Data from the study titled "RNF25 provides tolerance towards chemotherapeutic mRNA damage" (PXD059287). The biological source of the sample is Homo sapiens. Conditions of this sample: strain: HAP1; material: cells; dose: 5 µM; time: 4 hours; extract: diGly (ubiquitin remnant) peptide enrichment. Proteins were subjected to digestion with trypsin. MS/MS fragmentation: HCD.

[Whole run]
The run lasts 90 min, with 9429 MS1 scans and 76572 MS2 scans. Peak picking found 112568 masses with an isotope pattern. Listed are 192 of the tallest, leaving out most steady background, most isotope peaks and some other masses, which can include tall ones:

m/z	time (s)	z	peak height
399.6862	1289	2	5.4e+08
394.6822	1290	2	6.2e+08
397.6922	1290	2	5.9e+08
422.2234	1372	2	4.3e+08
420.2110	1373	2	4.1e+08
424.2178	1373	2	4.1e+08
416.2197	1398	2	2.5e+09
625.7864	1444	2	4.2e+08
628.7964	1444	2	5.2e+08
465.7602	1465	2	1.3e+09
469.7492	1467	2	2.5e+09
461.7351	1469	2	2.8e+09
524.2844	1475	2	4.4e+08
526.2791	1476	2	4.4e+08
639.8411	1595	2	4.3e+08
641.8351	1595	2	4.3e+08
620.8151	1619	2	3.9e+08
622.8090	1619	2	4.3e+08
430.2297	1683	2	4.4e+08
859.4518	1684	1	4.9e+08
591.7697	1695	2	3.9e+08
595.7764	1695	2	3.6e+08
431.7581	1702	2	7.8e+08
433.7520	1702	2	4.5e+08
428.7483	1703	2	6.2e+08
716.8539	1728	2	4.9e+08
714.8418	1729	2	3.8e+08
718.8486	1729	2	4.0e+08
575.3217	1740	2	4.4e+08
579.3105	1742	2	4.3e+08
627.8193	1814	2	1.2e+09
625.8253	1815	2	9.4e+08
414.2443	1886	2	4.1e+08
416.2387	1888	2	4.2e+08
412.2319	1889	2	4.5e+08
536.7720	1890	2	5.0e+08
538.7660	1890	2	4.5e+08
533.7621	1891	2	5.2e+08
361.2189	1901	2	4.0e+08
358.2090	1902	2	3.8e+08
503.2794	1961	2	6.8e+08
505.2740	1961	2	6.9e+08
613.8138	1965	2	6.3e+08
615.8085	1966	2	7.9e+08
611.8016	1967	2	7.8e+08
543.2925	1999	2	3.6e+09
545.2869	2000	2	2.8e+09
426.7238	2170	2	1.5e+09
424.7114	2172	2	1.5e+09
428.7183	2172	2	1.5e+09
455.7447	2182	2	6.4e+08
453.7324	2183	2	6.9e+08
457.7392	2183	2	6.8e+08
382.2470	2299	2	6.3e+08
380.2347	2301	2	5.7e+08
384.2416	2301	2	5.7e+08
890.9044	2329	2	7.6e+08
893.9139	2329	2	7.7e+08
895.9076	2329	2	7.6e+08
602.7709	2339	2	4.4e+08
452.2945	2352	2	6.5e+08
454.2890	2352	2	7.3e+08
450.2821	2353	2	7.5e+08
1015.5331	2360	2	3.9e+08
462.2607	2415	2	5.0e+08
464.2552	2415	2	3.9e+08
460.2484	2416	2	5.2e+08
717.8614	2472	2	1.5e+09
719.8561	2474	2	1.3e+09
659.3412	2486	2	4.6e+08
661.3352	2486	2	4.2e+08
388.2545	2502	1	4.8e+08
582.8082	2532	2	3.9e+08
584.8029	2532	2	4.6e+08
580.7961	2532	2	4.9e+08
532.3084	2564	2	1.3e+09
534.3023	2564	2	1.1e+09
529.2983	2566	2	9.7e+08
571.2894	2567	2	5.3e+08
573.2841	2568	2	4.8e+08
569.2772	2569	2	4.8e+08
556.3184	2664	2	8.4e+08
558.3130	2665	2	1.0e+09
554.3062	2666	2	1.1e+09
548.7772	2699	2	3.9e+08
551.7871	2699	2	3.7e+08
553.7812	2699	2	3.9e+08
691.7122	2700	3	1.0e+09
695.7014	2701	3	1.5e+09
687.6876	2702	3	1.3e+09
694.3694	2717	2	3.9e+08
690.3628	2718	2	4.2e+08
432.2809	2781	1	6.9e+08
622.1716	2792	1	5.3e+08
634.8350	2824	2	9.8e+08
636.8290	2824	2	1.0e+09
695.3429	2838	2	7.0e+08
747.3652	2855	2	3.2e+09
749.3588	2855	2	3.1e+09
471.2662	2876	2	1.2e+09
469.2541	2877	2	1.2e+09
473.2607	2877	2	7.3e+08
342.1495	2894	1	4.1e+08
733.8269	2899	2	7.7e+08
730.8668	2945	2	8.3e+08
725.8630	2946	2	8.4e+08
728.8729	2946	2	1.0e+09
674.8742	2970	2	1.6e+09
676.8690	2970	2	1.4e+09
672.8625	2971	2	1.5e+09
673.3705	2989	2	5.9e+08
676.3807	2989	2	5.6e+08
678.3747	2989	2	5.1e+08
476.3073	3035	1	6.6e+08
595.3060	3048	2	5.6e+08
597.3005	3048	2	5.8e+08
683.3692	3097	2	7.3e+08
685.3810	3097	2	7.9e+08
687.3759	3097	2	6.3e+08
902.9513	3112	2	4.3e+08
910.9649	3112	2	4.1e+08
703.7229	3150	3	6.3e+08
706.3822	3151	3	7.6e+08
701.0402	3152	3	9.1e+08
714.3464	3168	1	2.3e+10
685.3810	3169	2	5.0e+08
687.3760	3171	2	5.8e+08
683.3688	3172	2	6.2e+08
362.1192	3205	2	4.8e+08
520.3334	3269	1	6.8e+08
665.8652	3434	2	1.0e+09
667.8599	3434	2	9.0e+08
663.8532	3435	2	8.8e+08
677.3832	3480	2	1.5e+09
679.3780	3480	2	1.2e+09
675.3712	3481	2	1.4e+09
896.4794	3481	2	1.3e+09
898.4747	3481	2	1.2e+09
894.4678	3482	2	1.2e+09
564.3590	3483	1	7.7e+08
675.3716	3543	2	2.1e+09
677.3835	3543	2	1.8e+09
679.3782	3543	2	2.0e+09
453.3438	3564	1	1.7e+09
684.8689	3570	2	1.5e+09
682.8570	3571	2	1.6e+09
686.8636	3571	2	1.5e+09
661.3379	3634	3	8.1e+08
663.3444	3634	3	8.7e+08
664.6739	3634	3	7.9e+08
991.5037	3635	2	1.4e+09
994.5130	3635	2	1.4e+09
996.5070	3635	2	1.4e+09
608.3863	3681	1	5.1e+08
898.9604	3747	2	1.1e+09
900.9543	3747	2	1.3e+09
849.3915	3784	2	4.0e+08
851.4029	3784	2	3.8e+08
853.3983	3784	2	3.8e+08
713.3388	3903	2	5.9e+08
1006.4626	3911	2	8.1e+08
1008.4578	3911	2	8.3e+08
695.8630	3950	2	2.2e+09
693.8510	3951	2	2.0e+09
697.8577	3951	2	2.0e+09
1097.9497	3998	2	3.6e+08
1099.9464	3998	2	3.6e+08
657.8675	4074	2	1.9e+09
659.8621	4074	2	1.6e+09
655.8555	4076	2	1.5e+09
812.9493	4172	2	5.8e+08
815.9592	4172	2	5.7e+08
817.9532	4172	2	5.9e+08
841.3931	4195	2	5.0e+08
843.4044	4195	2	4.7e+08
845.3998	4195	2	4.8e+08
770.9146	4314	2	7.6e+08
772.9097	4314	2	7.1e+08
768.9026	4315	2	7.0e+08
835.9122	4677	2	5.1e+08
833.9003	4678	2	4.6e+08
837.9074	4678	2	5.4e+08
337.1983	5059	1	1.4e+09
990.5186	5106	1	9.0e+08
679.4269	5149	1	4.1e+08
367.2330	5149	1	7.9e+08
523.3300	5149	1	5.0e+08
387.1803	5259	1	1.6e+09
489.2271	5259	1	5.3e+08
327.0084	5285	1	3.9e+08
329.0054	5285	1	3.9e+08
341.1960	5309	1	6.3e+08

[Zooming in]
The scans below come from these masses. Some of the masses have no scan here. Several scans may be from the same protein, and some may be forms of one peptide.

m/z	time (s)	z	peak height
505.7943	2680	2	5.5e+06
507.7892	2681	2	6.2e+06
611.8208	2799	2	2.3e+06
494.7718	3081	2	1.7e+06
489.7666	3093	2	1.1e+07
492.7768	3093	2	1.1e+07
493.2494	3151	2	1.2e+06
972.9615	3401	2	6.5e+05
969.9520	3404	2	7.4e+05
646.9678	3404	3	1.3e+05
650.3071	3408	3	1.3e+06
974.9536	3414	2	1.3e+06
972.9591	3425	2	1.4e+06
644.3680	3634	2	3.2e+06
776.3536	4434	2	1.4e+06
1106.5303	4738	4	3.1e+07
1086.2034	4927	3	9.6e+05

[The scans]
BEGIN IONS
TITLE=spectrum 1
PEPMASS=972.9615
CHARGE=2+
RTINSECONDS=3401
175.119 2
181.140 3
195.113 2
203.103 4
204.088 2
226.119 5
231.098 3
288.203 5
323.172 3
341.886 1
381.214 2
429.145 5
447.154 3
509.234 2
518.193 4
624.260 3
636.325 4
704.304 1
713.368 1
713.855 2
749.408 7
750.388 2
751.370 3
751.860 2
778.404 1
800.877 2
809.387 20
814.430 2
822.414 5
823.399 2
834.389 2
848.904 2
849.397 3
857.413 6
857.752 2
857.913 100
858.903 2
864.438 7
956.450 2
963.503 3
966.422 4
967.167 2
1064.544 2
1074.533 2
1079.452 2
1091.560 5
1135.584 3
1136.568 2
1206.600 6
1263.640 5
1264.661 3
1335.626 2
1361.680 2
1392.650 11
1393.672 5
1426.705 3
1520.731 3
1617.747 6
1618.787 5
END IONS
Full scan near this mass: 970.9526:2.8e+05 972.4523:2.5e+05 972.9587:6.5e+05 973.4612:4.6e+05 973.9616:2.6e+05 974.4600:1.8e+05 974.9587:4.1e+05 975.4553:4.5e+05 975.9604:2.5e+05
Best candidate: TEPPQGEDQVDIC[+125.0477]NLR[+6.0201]
How sure: 0.90
Lower-ranked matches: none found
From: SH3 and PX domain-containing protein 2B (SH3PXD2B, A1X283)
Fragment annotation: y1 at 181.140, internal PP at 195.113, a2 at 203.103, internal PQ at 226.119, b2 at 231.098, internal PPQ at 323.172, internal PPQGE at 509.234, internal PPQGED at 624.260, y4 at 636.325, y5 at 749.408, y12-H2O^2 at 751.860, y13-NH3^2 at 800.877, y13^2 at 809.387, y14-H2O^2 at 848.904, y14-NH3^2 at 849.397, y14^2 at 857.913, y6 at 864.438, y7 at 963.503, y8-NH3 at 1074.533, y8 at 1091.560, y9 at 1206.600, y10 at 1335.626, y11 at 1392.650, y12 at 1520.731, y13 at 1617.747

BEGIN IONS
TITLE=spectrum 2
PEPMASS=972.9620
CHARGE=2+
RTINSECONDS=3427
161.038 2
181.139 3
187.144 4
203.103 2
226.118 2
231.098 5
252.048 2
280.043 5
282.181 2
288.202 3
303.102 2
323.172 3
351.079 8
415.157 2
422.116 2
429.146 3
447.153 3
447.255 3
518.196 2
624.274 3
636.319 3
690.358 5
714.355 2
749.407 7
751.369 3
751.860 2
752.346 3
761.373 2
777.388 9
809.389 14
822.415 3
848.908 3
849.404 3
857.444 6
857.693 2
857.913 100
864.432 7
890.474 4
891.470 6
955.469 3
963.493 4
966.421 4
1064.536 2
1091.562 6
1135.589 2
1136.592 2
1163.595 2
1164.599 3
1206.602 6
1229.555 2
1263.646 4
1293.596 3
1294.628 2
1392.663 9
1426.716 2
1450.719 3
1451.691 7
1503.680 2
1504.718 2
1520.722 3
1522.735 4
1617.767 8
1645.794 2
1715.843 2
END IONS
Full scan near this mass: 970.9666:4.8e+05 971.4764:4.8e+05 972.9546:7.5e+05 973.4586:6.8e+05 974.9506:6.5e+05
The same precursor as scan 1 and at about the same time. Shared peaks include scan 1's y7, y8, y9, y11, y12, y13, y13^2 and y14^2.
Best candidate: TEPPQGEDQVDIC[+125.0477]NLR[+6.0201]
How sure: 0.90
Lower-ranked matches: none found
From: SH3 and PX domain-containing protein 2B (SH3PXD2B, A1X283)
Fragment annotation: y1 at 181.139, a2 at 203.103, internal PQ at 226.118, b2 at 231.098, internal PPQ at 323.172, y4 at 636.319, y5 at 749.407, y12-H2O^2 at 751.860, y12-NH3^2 at 752.346, y13^2 at 809.389, y14-H2O^2 at 848.908, y14-NH3^2 at 849.404, y14^2 at 857.913, y6 at 864.432, y7 at 963.493, y8 at 1091.562, y9 at 1206.602, y11 at 1392.663, y12-NH3 at 1503.680, y12 at 1520.722, y13 at 1617.767

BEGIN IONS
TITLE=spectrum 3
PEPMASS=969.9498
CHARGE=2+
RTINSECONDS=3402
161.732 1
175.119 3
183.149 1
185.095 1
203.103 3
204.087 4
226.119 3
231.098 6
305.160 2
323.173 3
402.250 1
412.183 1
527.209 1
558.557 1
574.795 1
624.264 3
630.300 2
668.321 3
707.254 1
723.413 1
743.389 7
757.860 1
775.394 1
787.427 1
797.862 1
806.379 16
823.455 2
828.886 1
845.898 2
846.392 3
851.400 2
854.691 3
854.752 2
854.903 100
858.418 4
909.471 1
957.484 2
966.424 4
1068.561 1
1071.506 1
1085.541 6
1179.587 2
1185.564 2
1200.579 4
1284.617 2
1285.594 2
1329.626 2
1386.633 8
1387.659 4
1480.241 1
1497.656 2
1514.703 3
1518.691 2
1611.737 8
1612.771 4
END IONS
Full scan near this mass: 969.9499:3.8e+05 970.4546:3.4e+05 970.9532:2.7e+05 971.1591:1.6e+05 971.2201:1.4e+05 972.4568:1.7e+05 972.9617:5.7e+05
Against scan 1, the neutral mass is about 6.02 Da lighter. The peaks in common include scan 1's b2. Shifted by that mass: scan 1's y1 to 175.119, y4 to 630.300, y5 to 743.389, y6 to 858.418, y7 to 957.484.
Best candidate: TEPPQGEDQVDIC[+125.0477]NLR
How sure: 0.90
Lower-ranked matches: none found
From: SH3 and PX domain-containing protein 2B (SH3PXD2B, A1X283)
Fragment annotation: y1 at 175.119, a2 at 203.103, internal PQ at 226.119, b2 at 231.098, internal PPQ at 323.173, y3 at 402.250, internal PQGE at 412.183, internal PQGED at 527.209, internal PPQGED at 624.264, y4 at 630.300, y5 at 743.389, y12^2 at 757.860, y13-NH3^2 at 797.862, y13^2 at 806.379, y14-H2O^2 at 845.898, y14-NH3^2 at 846.392, y14^2 at 854.903, y6 at 858.418, y7 at 957.484, y8 at 1085.541, y9 at 1200.579, y10 at 1329.626, y11 at 1386.633, y12-NH3 at 1497.656, y12 at 1514.703, y13 at 1611.737

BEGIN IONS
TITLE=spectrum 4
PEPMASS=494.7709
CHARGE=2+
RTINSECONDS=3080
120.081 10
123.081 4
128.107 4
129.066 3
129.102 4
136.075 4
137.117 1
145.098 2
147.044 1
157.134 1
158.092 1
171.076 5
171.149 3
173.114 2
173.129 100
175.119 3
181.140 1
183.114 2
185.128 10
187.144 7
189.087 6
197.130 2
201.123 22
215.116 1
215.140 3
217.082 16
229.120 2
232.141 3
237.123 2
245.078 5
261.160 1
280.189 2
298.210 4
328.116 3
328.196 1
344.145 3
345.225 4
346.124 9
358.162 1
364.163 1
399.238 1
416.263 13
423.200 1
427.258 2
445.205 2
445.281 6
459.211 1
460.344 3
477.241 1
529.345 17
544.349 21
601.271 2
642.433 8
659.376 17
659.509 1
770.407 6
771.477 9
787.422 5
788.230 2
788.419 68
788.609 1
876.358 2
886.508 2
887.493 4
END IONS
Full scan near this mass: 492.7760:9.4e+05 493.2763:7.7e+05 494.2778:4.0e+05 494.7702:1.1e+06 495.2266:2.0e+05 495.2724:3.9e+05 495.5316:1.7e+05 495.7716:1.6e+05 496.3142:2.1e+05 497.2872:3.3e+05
Best candidate: TVEDVFLR(+10.01)
How sure: 0.99
Lower-ranked matches: none found
From: Small ribosomal subunit protein uS3m (MRPS24, Q96EL2)
Fragment annotation: imm F at 120.081, a2 at 173.129, b2-H2O at 183.114, y1 at 185.128, b2 at 201.123, internal ED-CO at 217.082, internal VE at 229.120, internal ED at 245.078, internal FL at 261.160, y2 at 298.210, internal VED at 344.145, y3 at 445.281, y4 at 544.349, y5 at 659.376, y6-H2O at 770.407, y6 at 788.419, y7 at 887.493

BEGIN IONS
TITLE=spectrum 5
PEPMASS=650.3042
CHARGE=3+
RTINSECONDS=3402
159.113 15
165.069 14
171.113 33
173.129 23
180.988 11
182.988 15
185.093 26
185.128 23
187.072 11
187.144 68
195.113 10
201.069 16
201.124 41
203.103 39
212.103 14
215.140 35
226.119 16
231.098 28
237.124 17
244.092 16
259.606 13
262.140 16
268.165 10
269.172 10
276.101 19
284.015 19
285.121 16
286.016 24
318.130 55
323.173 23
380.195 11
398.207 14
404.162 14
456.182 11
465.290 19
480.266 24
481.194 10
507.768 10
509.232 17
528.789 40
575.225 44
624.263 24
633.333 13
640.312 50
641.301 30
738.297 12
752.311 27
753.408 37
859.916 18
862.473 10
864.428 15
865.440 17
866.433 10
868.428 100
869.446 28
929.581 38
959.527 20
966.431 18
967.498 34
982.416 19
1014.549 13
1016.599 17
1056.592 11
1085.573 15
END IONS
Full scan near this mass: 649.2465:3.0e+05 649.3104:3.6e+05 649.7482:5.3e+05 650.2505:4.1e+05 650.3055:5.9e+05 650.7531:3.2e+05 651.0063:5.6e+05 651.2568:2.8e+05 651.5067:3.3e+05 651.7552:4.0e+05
Against scan 3, this peptide measures about 10.01 Da heavier. The peaks in common include scan 3's b2. Moved by the same mass: that scan's y1 to 185.128, y4 to 640.312, y5 to 753.408, y6 to 868.428, y7 to 967.498.
Best candidate: TEPPQGEDQVDIC[+125.0477]NLR[+10.0083]
How sure: 0.90
Lower-ranked matches: none found
From: SH3 and PX domain-containing protein 2B (SH3PXD2B, A1X283)
Fragment annotation: y1 at 185.128, a2 at 203.103, b2 at 231.098, internal PPQ at 323.173, internal PPQG at 380.195, internal PPQGED at 624.263, y4 at 640.312, y5 at 753.408, y14^2 at 859.916, y6 at 868.428, y7 at 967.498, b9 at 982.416

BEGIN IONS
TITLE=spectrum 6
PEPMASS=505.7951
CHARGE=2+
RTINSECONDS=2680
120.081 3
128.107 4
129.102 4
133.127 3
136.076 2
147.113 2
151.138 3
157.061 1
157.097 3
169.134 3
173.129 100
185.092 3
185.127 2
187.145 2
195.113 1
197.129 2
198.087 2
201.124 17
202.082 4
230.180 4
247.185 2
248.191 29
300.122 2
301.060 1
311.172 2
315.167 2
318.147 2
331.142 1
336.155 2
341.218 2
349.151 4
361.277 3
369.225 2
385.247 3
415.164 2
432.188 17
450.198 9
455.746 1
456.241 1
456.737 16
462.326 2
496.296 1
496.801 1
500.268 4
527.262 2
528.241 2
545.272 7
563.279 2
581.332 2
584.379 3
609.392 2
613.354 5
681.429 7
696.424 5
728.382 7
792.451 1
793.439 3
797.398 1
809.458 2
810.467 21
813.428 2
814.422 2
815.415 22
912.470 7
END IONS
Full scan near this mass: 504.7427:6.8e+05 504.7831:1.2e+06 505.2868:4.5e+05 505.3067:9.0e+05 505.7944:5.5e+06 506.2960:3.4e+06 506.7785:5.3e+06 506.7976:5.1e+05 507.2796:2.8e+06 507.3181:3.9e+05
Best candidate: TVNSFTIPK(+4.03)
How sure: 0.99
Lower-ranked matches: none found
From: Thyroid transcription factor 1-associated protein 26 (CCDC59, Q9P031)
Fragment annotation: imm F at 120.081, y1-H2O at 133.127, y1 at 151.138, a2 at 173.129, b2 at 201.124, internal NS at 202.082, y2-H2O at 230.180, y2 at 248.191, b3 at 315.167, internal SFT-H2O at 318.147, internal NSF-H2O at 331.142, internal SFT at 336.155, internal NSF at 349.151, y3 at 361.277, internal NSFT at 450.198, y4 at 462.326, y5 at 609.392, y6 at 696.424, y7-H2O at 792.451, y7-NH3 at 793.439, y7 at 810.467

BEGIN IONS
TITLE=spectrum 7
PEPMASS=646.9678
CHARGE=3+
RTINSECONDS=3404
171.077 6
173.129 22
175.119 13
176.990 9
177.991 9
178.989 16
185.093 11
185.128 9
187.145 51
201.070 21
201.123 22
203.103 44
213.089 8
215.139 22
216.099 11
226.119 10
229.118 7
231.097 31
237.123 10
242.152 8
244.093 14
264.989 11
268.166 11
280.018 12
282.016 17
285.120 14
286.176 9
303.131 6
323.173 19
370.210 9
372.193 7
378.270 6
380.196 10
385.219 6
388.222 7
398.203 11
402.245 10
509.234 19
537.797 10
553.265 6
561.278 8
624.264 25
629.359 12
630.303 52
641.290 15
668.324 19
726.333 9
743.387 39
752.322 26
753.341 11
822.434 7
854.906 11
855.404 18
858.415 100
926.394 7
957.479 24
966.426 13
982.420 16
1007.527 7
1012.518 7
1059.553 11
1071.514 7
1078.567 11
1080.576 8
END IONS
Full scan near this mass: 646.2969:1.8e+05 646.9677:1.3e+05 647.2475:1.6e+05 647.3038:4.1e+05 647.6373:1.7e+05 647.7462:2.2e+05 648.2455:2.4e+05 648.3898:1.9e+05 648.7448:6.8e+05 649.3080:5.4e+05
Same neutral mass as scan 3, at another charge and at about the same time. Recurring here: scan 3's b2, y1, y3, y4, y5, y6, y7 and y14^2.
Best candidate: TEPPQGEDQVDIC[+125.0477]NLR
How sure: 0.90
Lower-ranked matches: none found
From: SH3 and PX domain-containing protein 2B (SH3PXD2B, A1X283)
Fragment annotation: y1 at 175.119, a2 at 203.103, b2-H2O at 213.089, b2 at 231.097, internal PPQ at 323.173, y5^2 at 372.193, internal PPQG at 380.196, y3-NH3 at 385.219, y3 at 402.245, internal PPQGE at 509.234, b5 at 553.265, internal PPQGED at 624.264, y4 at 630.303, p-NH3^3 at 641.290, y5 at 743.387, y14^2 at 854.906, y14^2+i at 855.404, y6 at 858.415, y7 at 957.479, b9 at 982.420

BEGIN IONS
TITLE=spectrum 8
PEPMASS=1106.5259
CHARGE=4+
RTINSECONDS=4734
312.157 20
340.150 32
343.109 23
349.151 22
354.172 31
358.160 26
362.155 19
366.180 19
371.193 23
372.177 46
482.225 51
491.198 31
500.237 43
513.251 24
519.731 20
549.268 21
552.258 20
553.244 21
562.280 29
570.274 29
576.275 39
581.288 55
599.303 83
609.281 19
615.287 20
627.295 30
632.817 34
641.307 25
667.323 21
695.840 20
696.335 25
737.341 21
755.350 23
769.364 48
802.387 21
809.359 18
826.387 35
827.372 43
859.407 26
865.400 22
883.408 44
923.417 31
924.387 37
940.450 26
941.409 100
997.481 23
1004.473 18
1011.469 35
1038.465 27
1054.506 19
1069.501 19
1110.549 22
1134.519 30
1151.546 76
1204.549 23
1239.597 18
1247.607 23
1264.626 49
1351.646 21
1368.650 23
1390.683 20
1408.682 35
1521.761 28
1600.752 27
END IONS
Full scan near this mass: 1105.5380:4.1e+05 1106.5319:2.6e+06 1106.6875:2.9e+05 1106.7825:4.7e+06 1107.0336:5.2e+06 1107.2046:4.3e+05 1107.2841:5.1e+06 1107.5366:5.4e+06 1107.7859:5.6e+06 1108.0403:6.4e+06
Best candidate: no confident match

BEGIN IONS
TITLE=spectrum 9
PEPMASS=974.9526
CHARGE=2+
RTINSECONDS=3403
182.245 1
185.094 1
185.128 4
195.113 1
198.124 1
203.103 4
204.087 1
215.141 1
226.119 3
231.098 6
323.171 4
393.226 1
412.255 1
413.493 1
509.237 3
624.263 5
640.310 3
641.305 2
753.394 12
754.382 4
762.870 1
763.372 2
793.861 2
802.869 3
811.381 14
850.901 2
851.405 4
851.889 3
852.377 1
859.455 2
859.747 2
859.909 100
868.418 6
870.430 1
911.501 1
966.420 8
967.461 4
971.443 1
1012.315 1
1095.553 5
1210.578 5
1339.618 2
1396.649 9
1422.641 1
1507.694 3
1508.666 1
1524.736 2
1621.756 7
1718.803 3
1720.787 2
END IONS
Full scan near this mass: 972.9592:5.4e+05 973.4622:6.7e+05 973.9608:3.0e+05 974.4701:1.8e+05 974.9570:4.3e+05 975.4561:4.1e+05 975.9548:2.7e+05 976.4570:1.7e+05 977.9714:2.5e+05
The same neutral mass as scan 5, at another charge and at about the same time. Recurring here: scan 5's b2, y1, y4, y5, y6 and y14^2.
Best candidate: TEPPQGEDQVDIC[+125.0477]NLR[+10.0083]
How sure: 0.90
Lower-ranked matches: none found
From: SH3 and PX domain-containing protein 2B (SH3PXD2B, A1X283)
Fragment annotation: y1 at 185.128, internal PP at 195.113, internal PQ-CO at 198.124, a2 at 203.103, internal PQ at 226.119, b2 at 231.098, internal PPQ at 323.171, y3 at 412.255, internal PPQGE at 509.237, internal PPQGED at 624.263, y4 at 640.310, y5 at 753.394, y13-NH3^2 at 802.869, y13^2 at 811.381, y14-H2O^2 at 850.901, y6-NH3 at 851.405, y14^2 at 859.909, y6 at 868.418, y8 at 1095.553, y9 at 1210.578, y10 at 1339.618, y11 at 1396.649, y12-NH3 at 1507.694, y13 at 1621.756, y14 at 1718.803

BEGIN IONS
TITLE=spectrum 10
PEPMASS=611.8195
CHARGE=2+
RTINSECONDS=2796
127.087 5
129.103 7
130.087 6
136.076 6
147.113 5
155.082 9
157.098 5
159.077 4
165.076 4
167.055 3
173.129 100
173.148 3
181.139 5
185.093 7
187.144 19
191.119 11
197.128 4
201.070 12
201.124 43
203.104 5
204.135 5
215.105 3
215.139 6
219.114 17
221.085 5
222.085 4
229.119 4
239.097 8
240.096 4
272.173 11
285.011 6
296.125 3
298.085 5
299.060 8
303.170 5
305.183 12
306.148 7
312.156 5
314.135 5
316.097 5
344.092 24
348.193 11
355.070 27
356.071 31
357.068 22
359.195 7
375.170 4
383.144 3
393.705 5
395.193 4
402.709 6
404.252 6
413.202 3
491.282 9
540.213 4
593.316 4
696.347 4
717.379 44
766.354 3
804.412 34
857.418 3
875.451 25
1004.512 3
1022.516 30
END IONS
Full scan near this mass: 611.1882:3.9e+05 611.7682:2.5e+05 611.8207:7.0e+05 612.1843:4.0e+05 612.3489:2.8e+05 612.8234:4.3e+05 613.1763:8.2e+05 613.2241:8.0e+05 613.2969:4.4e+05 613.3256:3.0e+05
Best candidate: SIFASPESVTGK
How sure: 0.99
Lower-ranked matches: none found
From: Survival of motor neuron-related-splicing factor 30 (SMNDC1, O75940)
Fragment annotation: y1-H2O at 129.103, y1-NH3 at 130.087, y1 at 147.113, internal SP-CO at 157.098, internal AS at 159.077, a2 at 173.129, internal SP at 185.093, internal FA-CO at 191.119, b2 at 201.124, y2 at 204.135, internal FA at 219.114, internal SPE-H2O at 296.125, y3 at 305.183, internal FAS at 306.148, internal SPE at 314.135, b3 at 348.193, y7^2 at 359.195, y8-H2O^2 at 393.705, y8^2 at 402.709, y4 at 404.252, internal PESV at 413.202, y5 at 491.282, y7 at 717.379, y8 at 804.412, y9 at 875.451, y10-H2O at 1004.512, y10 at 1022.516

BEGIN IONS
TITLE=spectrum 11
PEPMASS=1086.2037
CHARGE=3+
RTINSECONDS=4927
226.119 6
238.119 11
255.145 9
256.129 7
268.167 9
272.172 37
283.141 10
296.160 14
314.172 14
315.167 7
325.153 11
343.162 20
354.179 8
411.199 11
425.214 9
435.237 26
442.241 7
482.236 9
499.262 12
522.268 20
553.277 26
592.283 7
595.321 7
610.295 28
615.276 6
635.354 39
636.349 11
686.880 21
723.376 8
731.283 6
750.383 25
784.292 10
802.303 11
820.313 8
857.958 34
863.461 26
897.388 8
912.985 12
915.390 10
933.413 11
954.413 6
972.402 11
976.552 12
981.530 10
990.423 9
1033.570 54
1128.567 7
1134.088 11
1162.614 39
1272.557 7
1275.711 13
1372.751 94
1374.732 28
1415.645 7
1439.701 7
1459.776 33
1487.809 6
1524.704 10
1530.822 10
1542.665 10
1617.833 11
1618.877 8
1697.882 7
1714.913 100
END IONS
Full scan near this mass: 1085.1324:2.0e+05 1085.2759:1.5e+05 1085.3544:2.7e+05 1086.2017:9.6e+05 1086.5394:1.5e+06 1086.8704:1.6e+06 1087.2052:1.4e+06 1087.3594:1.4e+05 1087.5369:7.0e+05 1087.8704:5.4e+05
Best candidate: TTC[+125.0477]SSGSALGPGAGAAQPSASPLEGLLDLSYPR
How sure: 0.90
Lower-ranked matches: none found
From: CKLF-like MARVEL transmembrane domain-containing protein 7 (CMTM7, Q96FZ5)
Fragment annotation: internal QP at 226.119, internal PSA-H2O at 238.119, y2-NH3 at 255.145, internal PSA at 256.129, internal LGP at 268.167, y2 at 272.172, internal GPGA at 283.141, internal PSAS at 343.162, internal PGAGA at 354.179, internal PGAGAA at 425.214, y3 at 435.237, y4 at 522.268, y5 at 635.354, y12^2 at 686.880, y6 at 750.383, b8-H2O at 802.303, b8 at 820.313, y16^2 at 857.958, y7 at 863.461, y17-H2O^2 at 912.985, b9-H2O at 915.390, b9 at 933.413, b10-H2O at 972.402, y8 at 976.552, b10 at 990.423, y9 at 1033.570, y23^2 at 1134.088, y10 at 1162.614, b14 at 1272.557, y11 at 1275.711, y12 at 1372.751, y13 at 1459.776, y14 at 1530.822, y15 at 1617.833, y16-NH3 at 1697.882, y16 at 1714.913

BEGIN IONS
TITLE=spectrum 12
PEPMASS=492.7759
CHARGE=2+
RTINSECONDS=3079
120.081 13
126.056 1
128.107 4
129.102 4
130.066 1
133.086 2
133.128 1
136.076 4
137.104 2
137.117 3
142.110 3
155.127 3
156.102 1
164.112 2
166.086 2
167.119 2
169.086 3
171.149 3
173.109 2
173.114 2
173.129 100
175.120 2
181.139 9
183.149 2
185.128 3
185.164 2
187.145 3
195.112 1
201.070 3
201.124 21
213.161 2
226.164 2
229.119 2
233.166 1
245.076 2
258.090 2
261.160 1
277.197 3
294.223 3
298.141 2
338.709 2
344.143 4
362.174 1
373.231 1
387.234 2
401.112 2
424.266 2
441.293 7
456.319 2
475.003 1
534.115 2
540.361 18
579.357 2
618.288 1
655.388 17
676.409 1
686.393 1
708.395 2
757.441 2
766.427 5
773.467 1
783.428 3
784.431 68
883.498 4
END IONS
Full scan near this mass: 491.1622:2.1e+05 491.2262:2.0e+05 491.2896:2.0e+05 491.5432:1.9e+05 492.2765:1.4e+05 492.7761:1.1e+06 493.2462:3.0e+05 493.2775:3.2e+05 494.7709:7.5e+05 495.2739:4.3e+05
Compared with scan 4, this peptide measures about 3.99 Da lighter. Shared peaks include scan 4's b2. Moved by the same mass: scan 4's y1 to 181.139, y2 to 294.223, y3 to 441.293, y4 to 540.361, y5 to 655.388.
Best candidate: TVEDVFLR(+6.02)
How sure: 0.99
Lower-ranked matches: none found
From: Small ribosomal subunit protein uS3m (MRPS24, Q96EL2)
Fragment annotation: imm F at 120.081, y1-NH3 at 164.112, a2 at 173.129, y1 at 181.139, b2 at 201.124, internal VE at 229.119, internal FL-CO at 233.166, internal ED at 245.076, internal FL at 261.160, y2-NH3 at 277.197, y2 at 294.223, internal VED at 344.143, internal DVF at 362.174, y3-NH3 at 424.266, y3 at 441.293, y4 at 540.361, y5 at 655.388, y6-H2O at 766.427, y6 at 784.431, y7 at 883.498

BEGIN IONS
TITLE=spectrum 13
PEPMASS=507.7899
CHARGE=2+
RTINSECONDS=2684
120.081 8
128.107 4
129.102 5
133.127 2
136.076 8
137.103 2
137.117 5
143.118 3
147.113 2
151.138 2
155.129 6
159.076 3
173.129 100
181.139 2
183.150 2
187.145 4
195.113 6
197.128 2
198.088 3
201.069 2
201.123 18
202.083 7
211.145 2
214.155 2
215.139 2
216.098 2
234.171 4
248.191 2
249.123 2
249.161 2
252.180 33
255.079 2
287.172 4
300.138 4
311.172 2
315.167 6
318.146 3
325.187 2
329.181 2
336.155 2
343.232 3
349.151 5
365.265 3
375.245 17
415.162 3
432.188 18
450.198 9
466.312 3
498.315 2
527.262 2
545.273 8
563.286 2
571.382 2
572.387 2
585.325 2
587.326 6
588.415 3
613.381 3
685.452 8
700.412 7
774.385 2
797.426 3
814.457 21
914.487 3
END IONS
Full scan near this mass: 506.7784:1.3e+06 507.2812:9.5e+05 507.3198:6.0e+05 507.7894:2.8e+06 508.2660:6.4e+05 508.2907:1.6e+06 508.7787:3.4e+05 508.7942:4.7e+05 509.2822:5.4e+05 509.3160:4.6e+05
Compared with scan 6, this peptide measures about 3.99 Da heavier. Shared peaks include that scan's b2 and b3. Shifted by that mass: scan 6's y1 to 155.129, y2 to 252.180, y3 to 365.265, y4 to 466.312, y5 to 613.381.
Best candidate: TVNSFTIPK(+8.01)
How sure: 0.99
Lower-ranked matches: none found
From: Thyroid transcription factor 1-associated protein 26 (CCDC59, Q9P031)
Fragment annotation: imm F at 120.081, y1-H2O at 137.117, y1 at 155.129, a2 at 173.129, internal IP-CO at 183.150, internal TI-CO at 187.145, internal TI-H2O at 197.128, b2 at 201.123, internal NS at 202.083, internal IP at 211.145, internal TI at 215.139, y2-H2O at 234.171, internal FT at 249.123, y2 at 252.180, a3 at 287.172, b3 at 315.167, internal SFT-H2O at 318.146, internal SFT at 336.155, internal NSF at 349.151, y3 at 365.265, internal NSFT at 450.198, y4 at 466.312, y5 at 613.381, y6 at 700.412, y7-NH3 at 797.426, y7 at 814.457

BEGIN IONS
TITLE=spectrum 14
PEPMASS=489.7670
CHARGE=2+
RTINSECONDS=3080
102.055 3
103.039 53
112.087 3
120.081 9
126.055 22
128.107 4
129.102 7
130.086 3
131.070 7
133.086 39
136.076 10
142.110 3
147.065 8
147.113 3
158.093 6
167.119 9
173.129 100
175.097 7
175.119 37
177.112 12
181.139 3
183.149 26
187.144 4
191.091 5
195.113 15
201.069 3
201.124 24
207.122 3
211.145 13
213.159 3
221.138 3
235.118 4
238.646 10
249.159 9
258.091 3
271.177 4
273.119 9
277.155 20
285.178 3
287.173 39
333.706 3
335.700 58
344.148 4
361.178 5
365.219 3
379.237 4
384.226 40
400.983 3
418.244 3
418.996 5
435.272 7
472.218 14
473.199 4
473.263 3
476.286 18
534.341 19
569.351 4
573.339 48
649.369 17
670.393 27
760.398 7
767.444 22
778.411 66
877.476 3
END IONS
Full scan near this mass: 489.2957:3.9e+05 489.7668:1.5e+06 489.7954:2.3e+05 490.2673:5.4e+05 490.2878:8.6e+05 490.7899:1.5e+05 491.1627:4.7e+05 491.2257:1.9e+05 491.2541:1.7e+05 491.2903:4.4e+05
Compared with scan 12, the neutral mass is about 6.02 Da lighter. Shared peaks include scan 12's b2. Moved by the same mass: scan 12's y1 to 175.119, y3 to 435.272, y4 to 534.341, y5 to 649.369, y6 to 778.411.
Best candidate: TVEDVFLR
How sure: 0.99
Lower-ranked matches: none found
From: Small ribosomal subunit protein uS3m (MRPS24, Q96EL2)
Fragment annotation: imm E at 102.055, imm R-NH3 at 112.087, imm F at 120.081, y1-NH3 at 158.093, a2 at 173.129, y1 at 175.119, b2 at 201.124, y2-NH3 at 271.177, internal VED at 344.148, y3-NH3 at 418.244, y3 at 435.272, y4 at 534.341, y5 at 649.369, y6-H2O at 760.398, y6 at 778.411, y7 at 877.476

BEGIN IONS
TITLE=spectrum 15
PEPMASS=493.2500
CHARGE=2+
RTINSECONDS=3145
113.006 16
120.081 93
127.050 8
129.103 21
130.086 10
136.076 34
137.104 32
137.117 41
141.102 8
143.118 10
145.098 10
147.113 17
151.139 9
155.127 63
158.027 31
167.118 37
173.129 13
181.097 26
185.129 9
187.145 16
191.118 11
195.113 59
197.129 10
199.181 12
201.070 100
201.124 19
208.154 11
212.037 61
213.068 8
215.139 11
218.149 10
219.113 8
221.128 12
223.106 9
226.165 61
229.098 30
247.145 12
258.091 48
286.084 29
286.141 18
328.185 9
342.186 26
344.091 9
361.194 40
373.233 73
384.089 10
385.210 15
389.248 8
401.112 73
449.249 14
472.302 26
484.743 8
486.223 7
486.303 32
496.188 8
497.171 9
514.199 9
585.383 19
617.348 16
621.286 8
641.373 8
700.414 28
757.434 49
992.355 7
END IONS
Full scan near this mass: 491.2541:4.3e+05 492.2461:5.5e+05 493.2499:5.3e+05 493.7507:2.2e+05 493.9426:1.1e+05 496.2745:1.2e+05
Best candidate: C[+125.0477]GDLVFAK[+8.0142]
How sure: 0.90
Lower-ranked matches: none found
From: Hepatoma-derived growth factor (HDGF, P51858)
Fragment annotation: imm F at 120.081, y1-H2O at 137.117, y1 at 155.127, internal FA-CO at 191.118, a1 at 201.070, y2-H2O at 208.154, internal FA at 219.113, y2 at 226.165, internal VF at 247.145, a2 at 258.091, b2 at 286.084, internal GDL at 286.141, internal DLV at 328.185, y3 at 373.233, internal GDLV at 385.210, b3 at 401.112, y4 at 472.302, p-NH3^2 at 484.743, b4-H2O at 496.188, b4 at 514.199, y5 at 585.383, y6 at 700.414, y7 at 757.434

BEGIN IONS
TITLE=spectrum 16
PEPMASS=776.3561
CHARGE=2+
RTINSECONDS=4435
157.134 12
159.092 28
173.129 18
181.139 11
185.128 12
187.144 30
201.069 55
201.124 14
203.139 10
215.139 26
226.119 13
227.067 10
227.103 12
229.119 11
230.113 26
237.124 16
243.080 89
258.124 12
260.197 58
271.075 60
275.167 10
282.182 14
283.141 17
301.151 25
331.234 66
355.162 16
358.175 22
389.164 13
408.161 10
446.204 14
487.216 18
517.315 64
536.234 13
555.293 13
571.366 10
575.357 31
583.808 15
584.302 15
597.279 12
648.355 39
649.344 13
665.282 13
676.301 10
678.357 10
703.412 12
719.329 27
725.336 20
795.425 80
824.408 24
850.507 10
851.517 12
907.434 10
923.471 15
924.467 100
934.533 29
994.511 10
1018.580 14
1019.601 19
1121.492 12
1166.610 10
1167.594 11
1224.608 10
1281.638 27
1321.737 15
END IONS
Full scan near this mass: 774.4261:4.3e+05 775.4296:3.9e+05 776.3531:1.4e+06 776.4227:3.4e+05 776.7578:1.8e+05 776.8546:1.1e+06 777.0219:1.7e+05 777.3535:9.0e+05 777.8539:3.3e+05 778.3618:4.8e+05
Best candidate: [+42.0106]-C[+125.0477]DK[+114.0429]EFMWALK
How sure: 0.90
Lower-ranked matches: none found
From: Myotrophin (MTPN, P58546)
Fragment annotation: internal AL-CO at 157.134, imm W at 159.092, internal AL at 185.128, a1 at 243.080, internal WA at 258.124, y2 at 260.197, b1 at 271.075, y3 at 331.234, internal DK[+114.0429] at 358.175, internal MWA at 389.164, internal EFM at 408.161, internal DK[+114.0429]E at 487.216, y4 at 517.315, internal FMWA at 536.234, y8^2 at 583.808, y5 at 648.355, y6 at 795.425, y7-NH3 at 907.434, y7 at 924.467, y8 at 1166.610, y9 at 1281.638

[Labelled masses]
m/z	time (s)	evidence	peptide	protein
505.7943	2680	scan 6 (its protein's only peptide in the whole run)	TVNSFTIPK(+4.03)	CCDC59 (rests on one peptide)
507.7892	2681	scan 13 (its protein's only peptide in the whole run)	TVNSFTIPK(+8.01)	CCDC59 (rests on one peptide)
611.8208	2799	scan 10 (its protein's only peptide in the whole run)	SIFASPESVTGK	SMNDC1 (rests on one peptide)
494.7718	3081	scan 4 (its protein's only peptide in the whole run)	TVEDVFLR(+10.01)	MRPS24 (rests on one peptide)
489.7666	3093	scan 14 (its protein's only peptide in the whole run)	TVEDVFLR	MRPS24 (rests on one peptide)
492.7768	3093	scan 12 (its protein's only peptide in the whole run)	TVEDVFLR(+6.02)	MRPS24 (rests on one peptide)
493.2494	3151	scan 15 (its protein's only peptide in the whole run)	C[+125.0477]GDLVFAK[+8.0142]	HDGF (rests on one peptide)
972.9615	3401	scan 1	TEPPQGEDQVDIC[+125.0477]NLR[+6.0201]	SH3PXD2B
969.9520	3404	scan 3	TEPPQGEDQVDIC[+125.0477]NLR	SH3PXD2B
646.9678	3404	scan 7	TEPPQGEDQVDIC[+125.0477]NLR	SH3PXD2B
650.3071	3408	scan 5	TEPPQGEDQVDIC[+125.0477]NLR[+10.0083]	SH3PXD2B
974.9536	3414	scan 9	TEPPQGEDQVDIC[+125.0477]NLR[+10.0083]	SH3PXD2B
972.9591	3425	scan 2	TEPPQGEDQVDIC[+125.0477]NLR[+6.0201]	SH3PXD2B
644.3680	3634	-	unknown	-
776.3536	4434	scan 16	[+42.0106]-C[+125.0477]DK[+114.0429]EFMWALK	MTPN
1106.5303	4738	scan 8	unknown	-
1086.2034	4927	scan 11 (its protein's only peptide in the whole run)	TTC[+125.0477]SSGSALGPGAGAAQPSASPLEGLLDLSYPR	CMTM7 (rests on one peptide)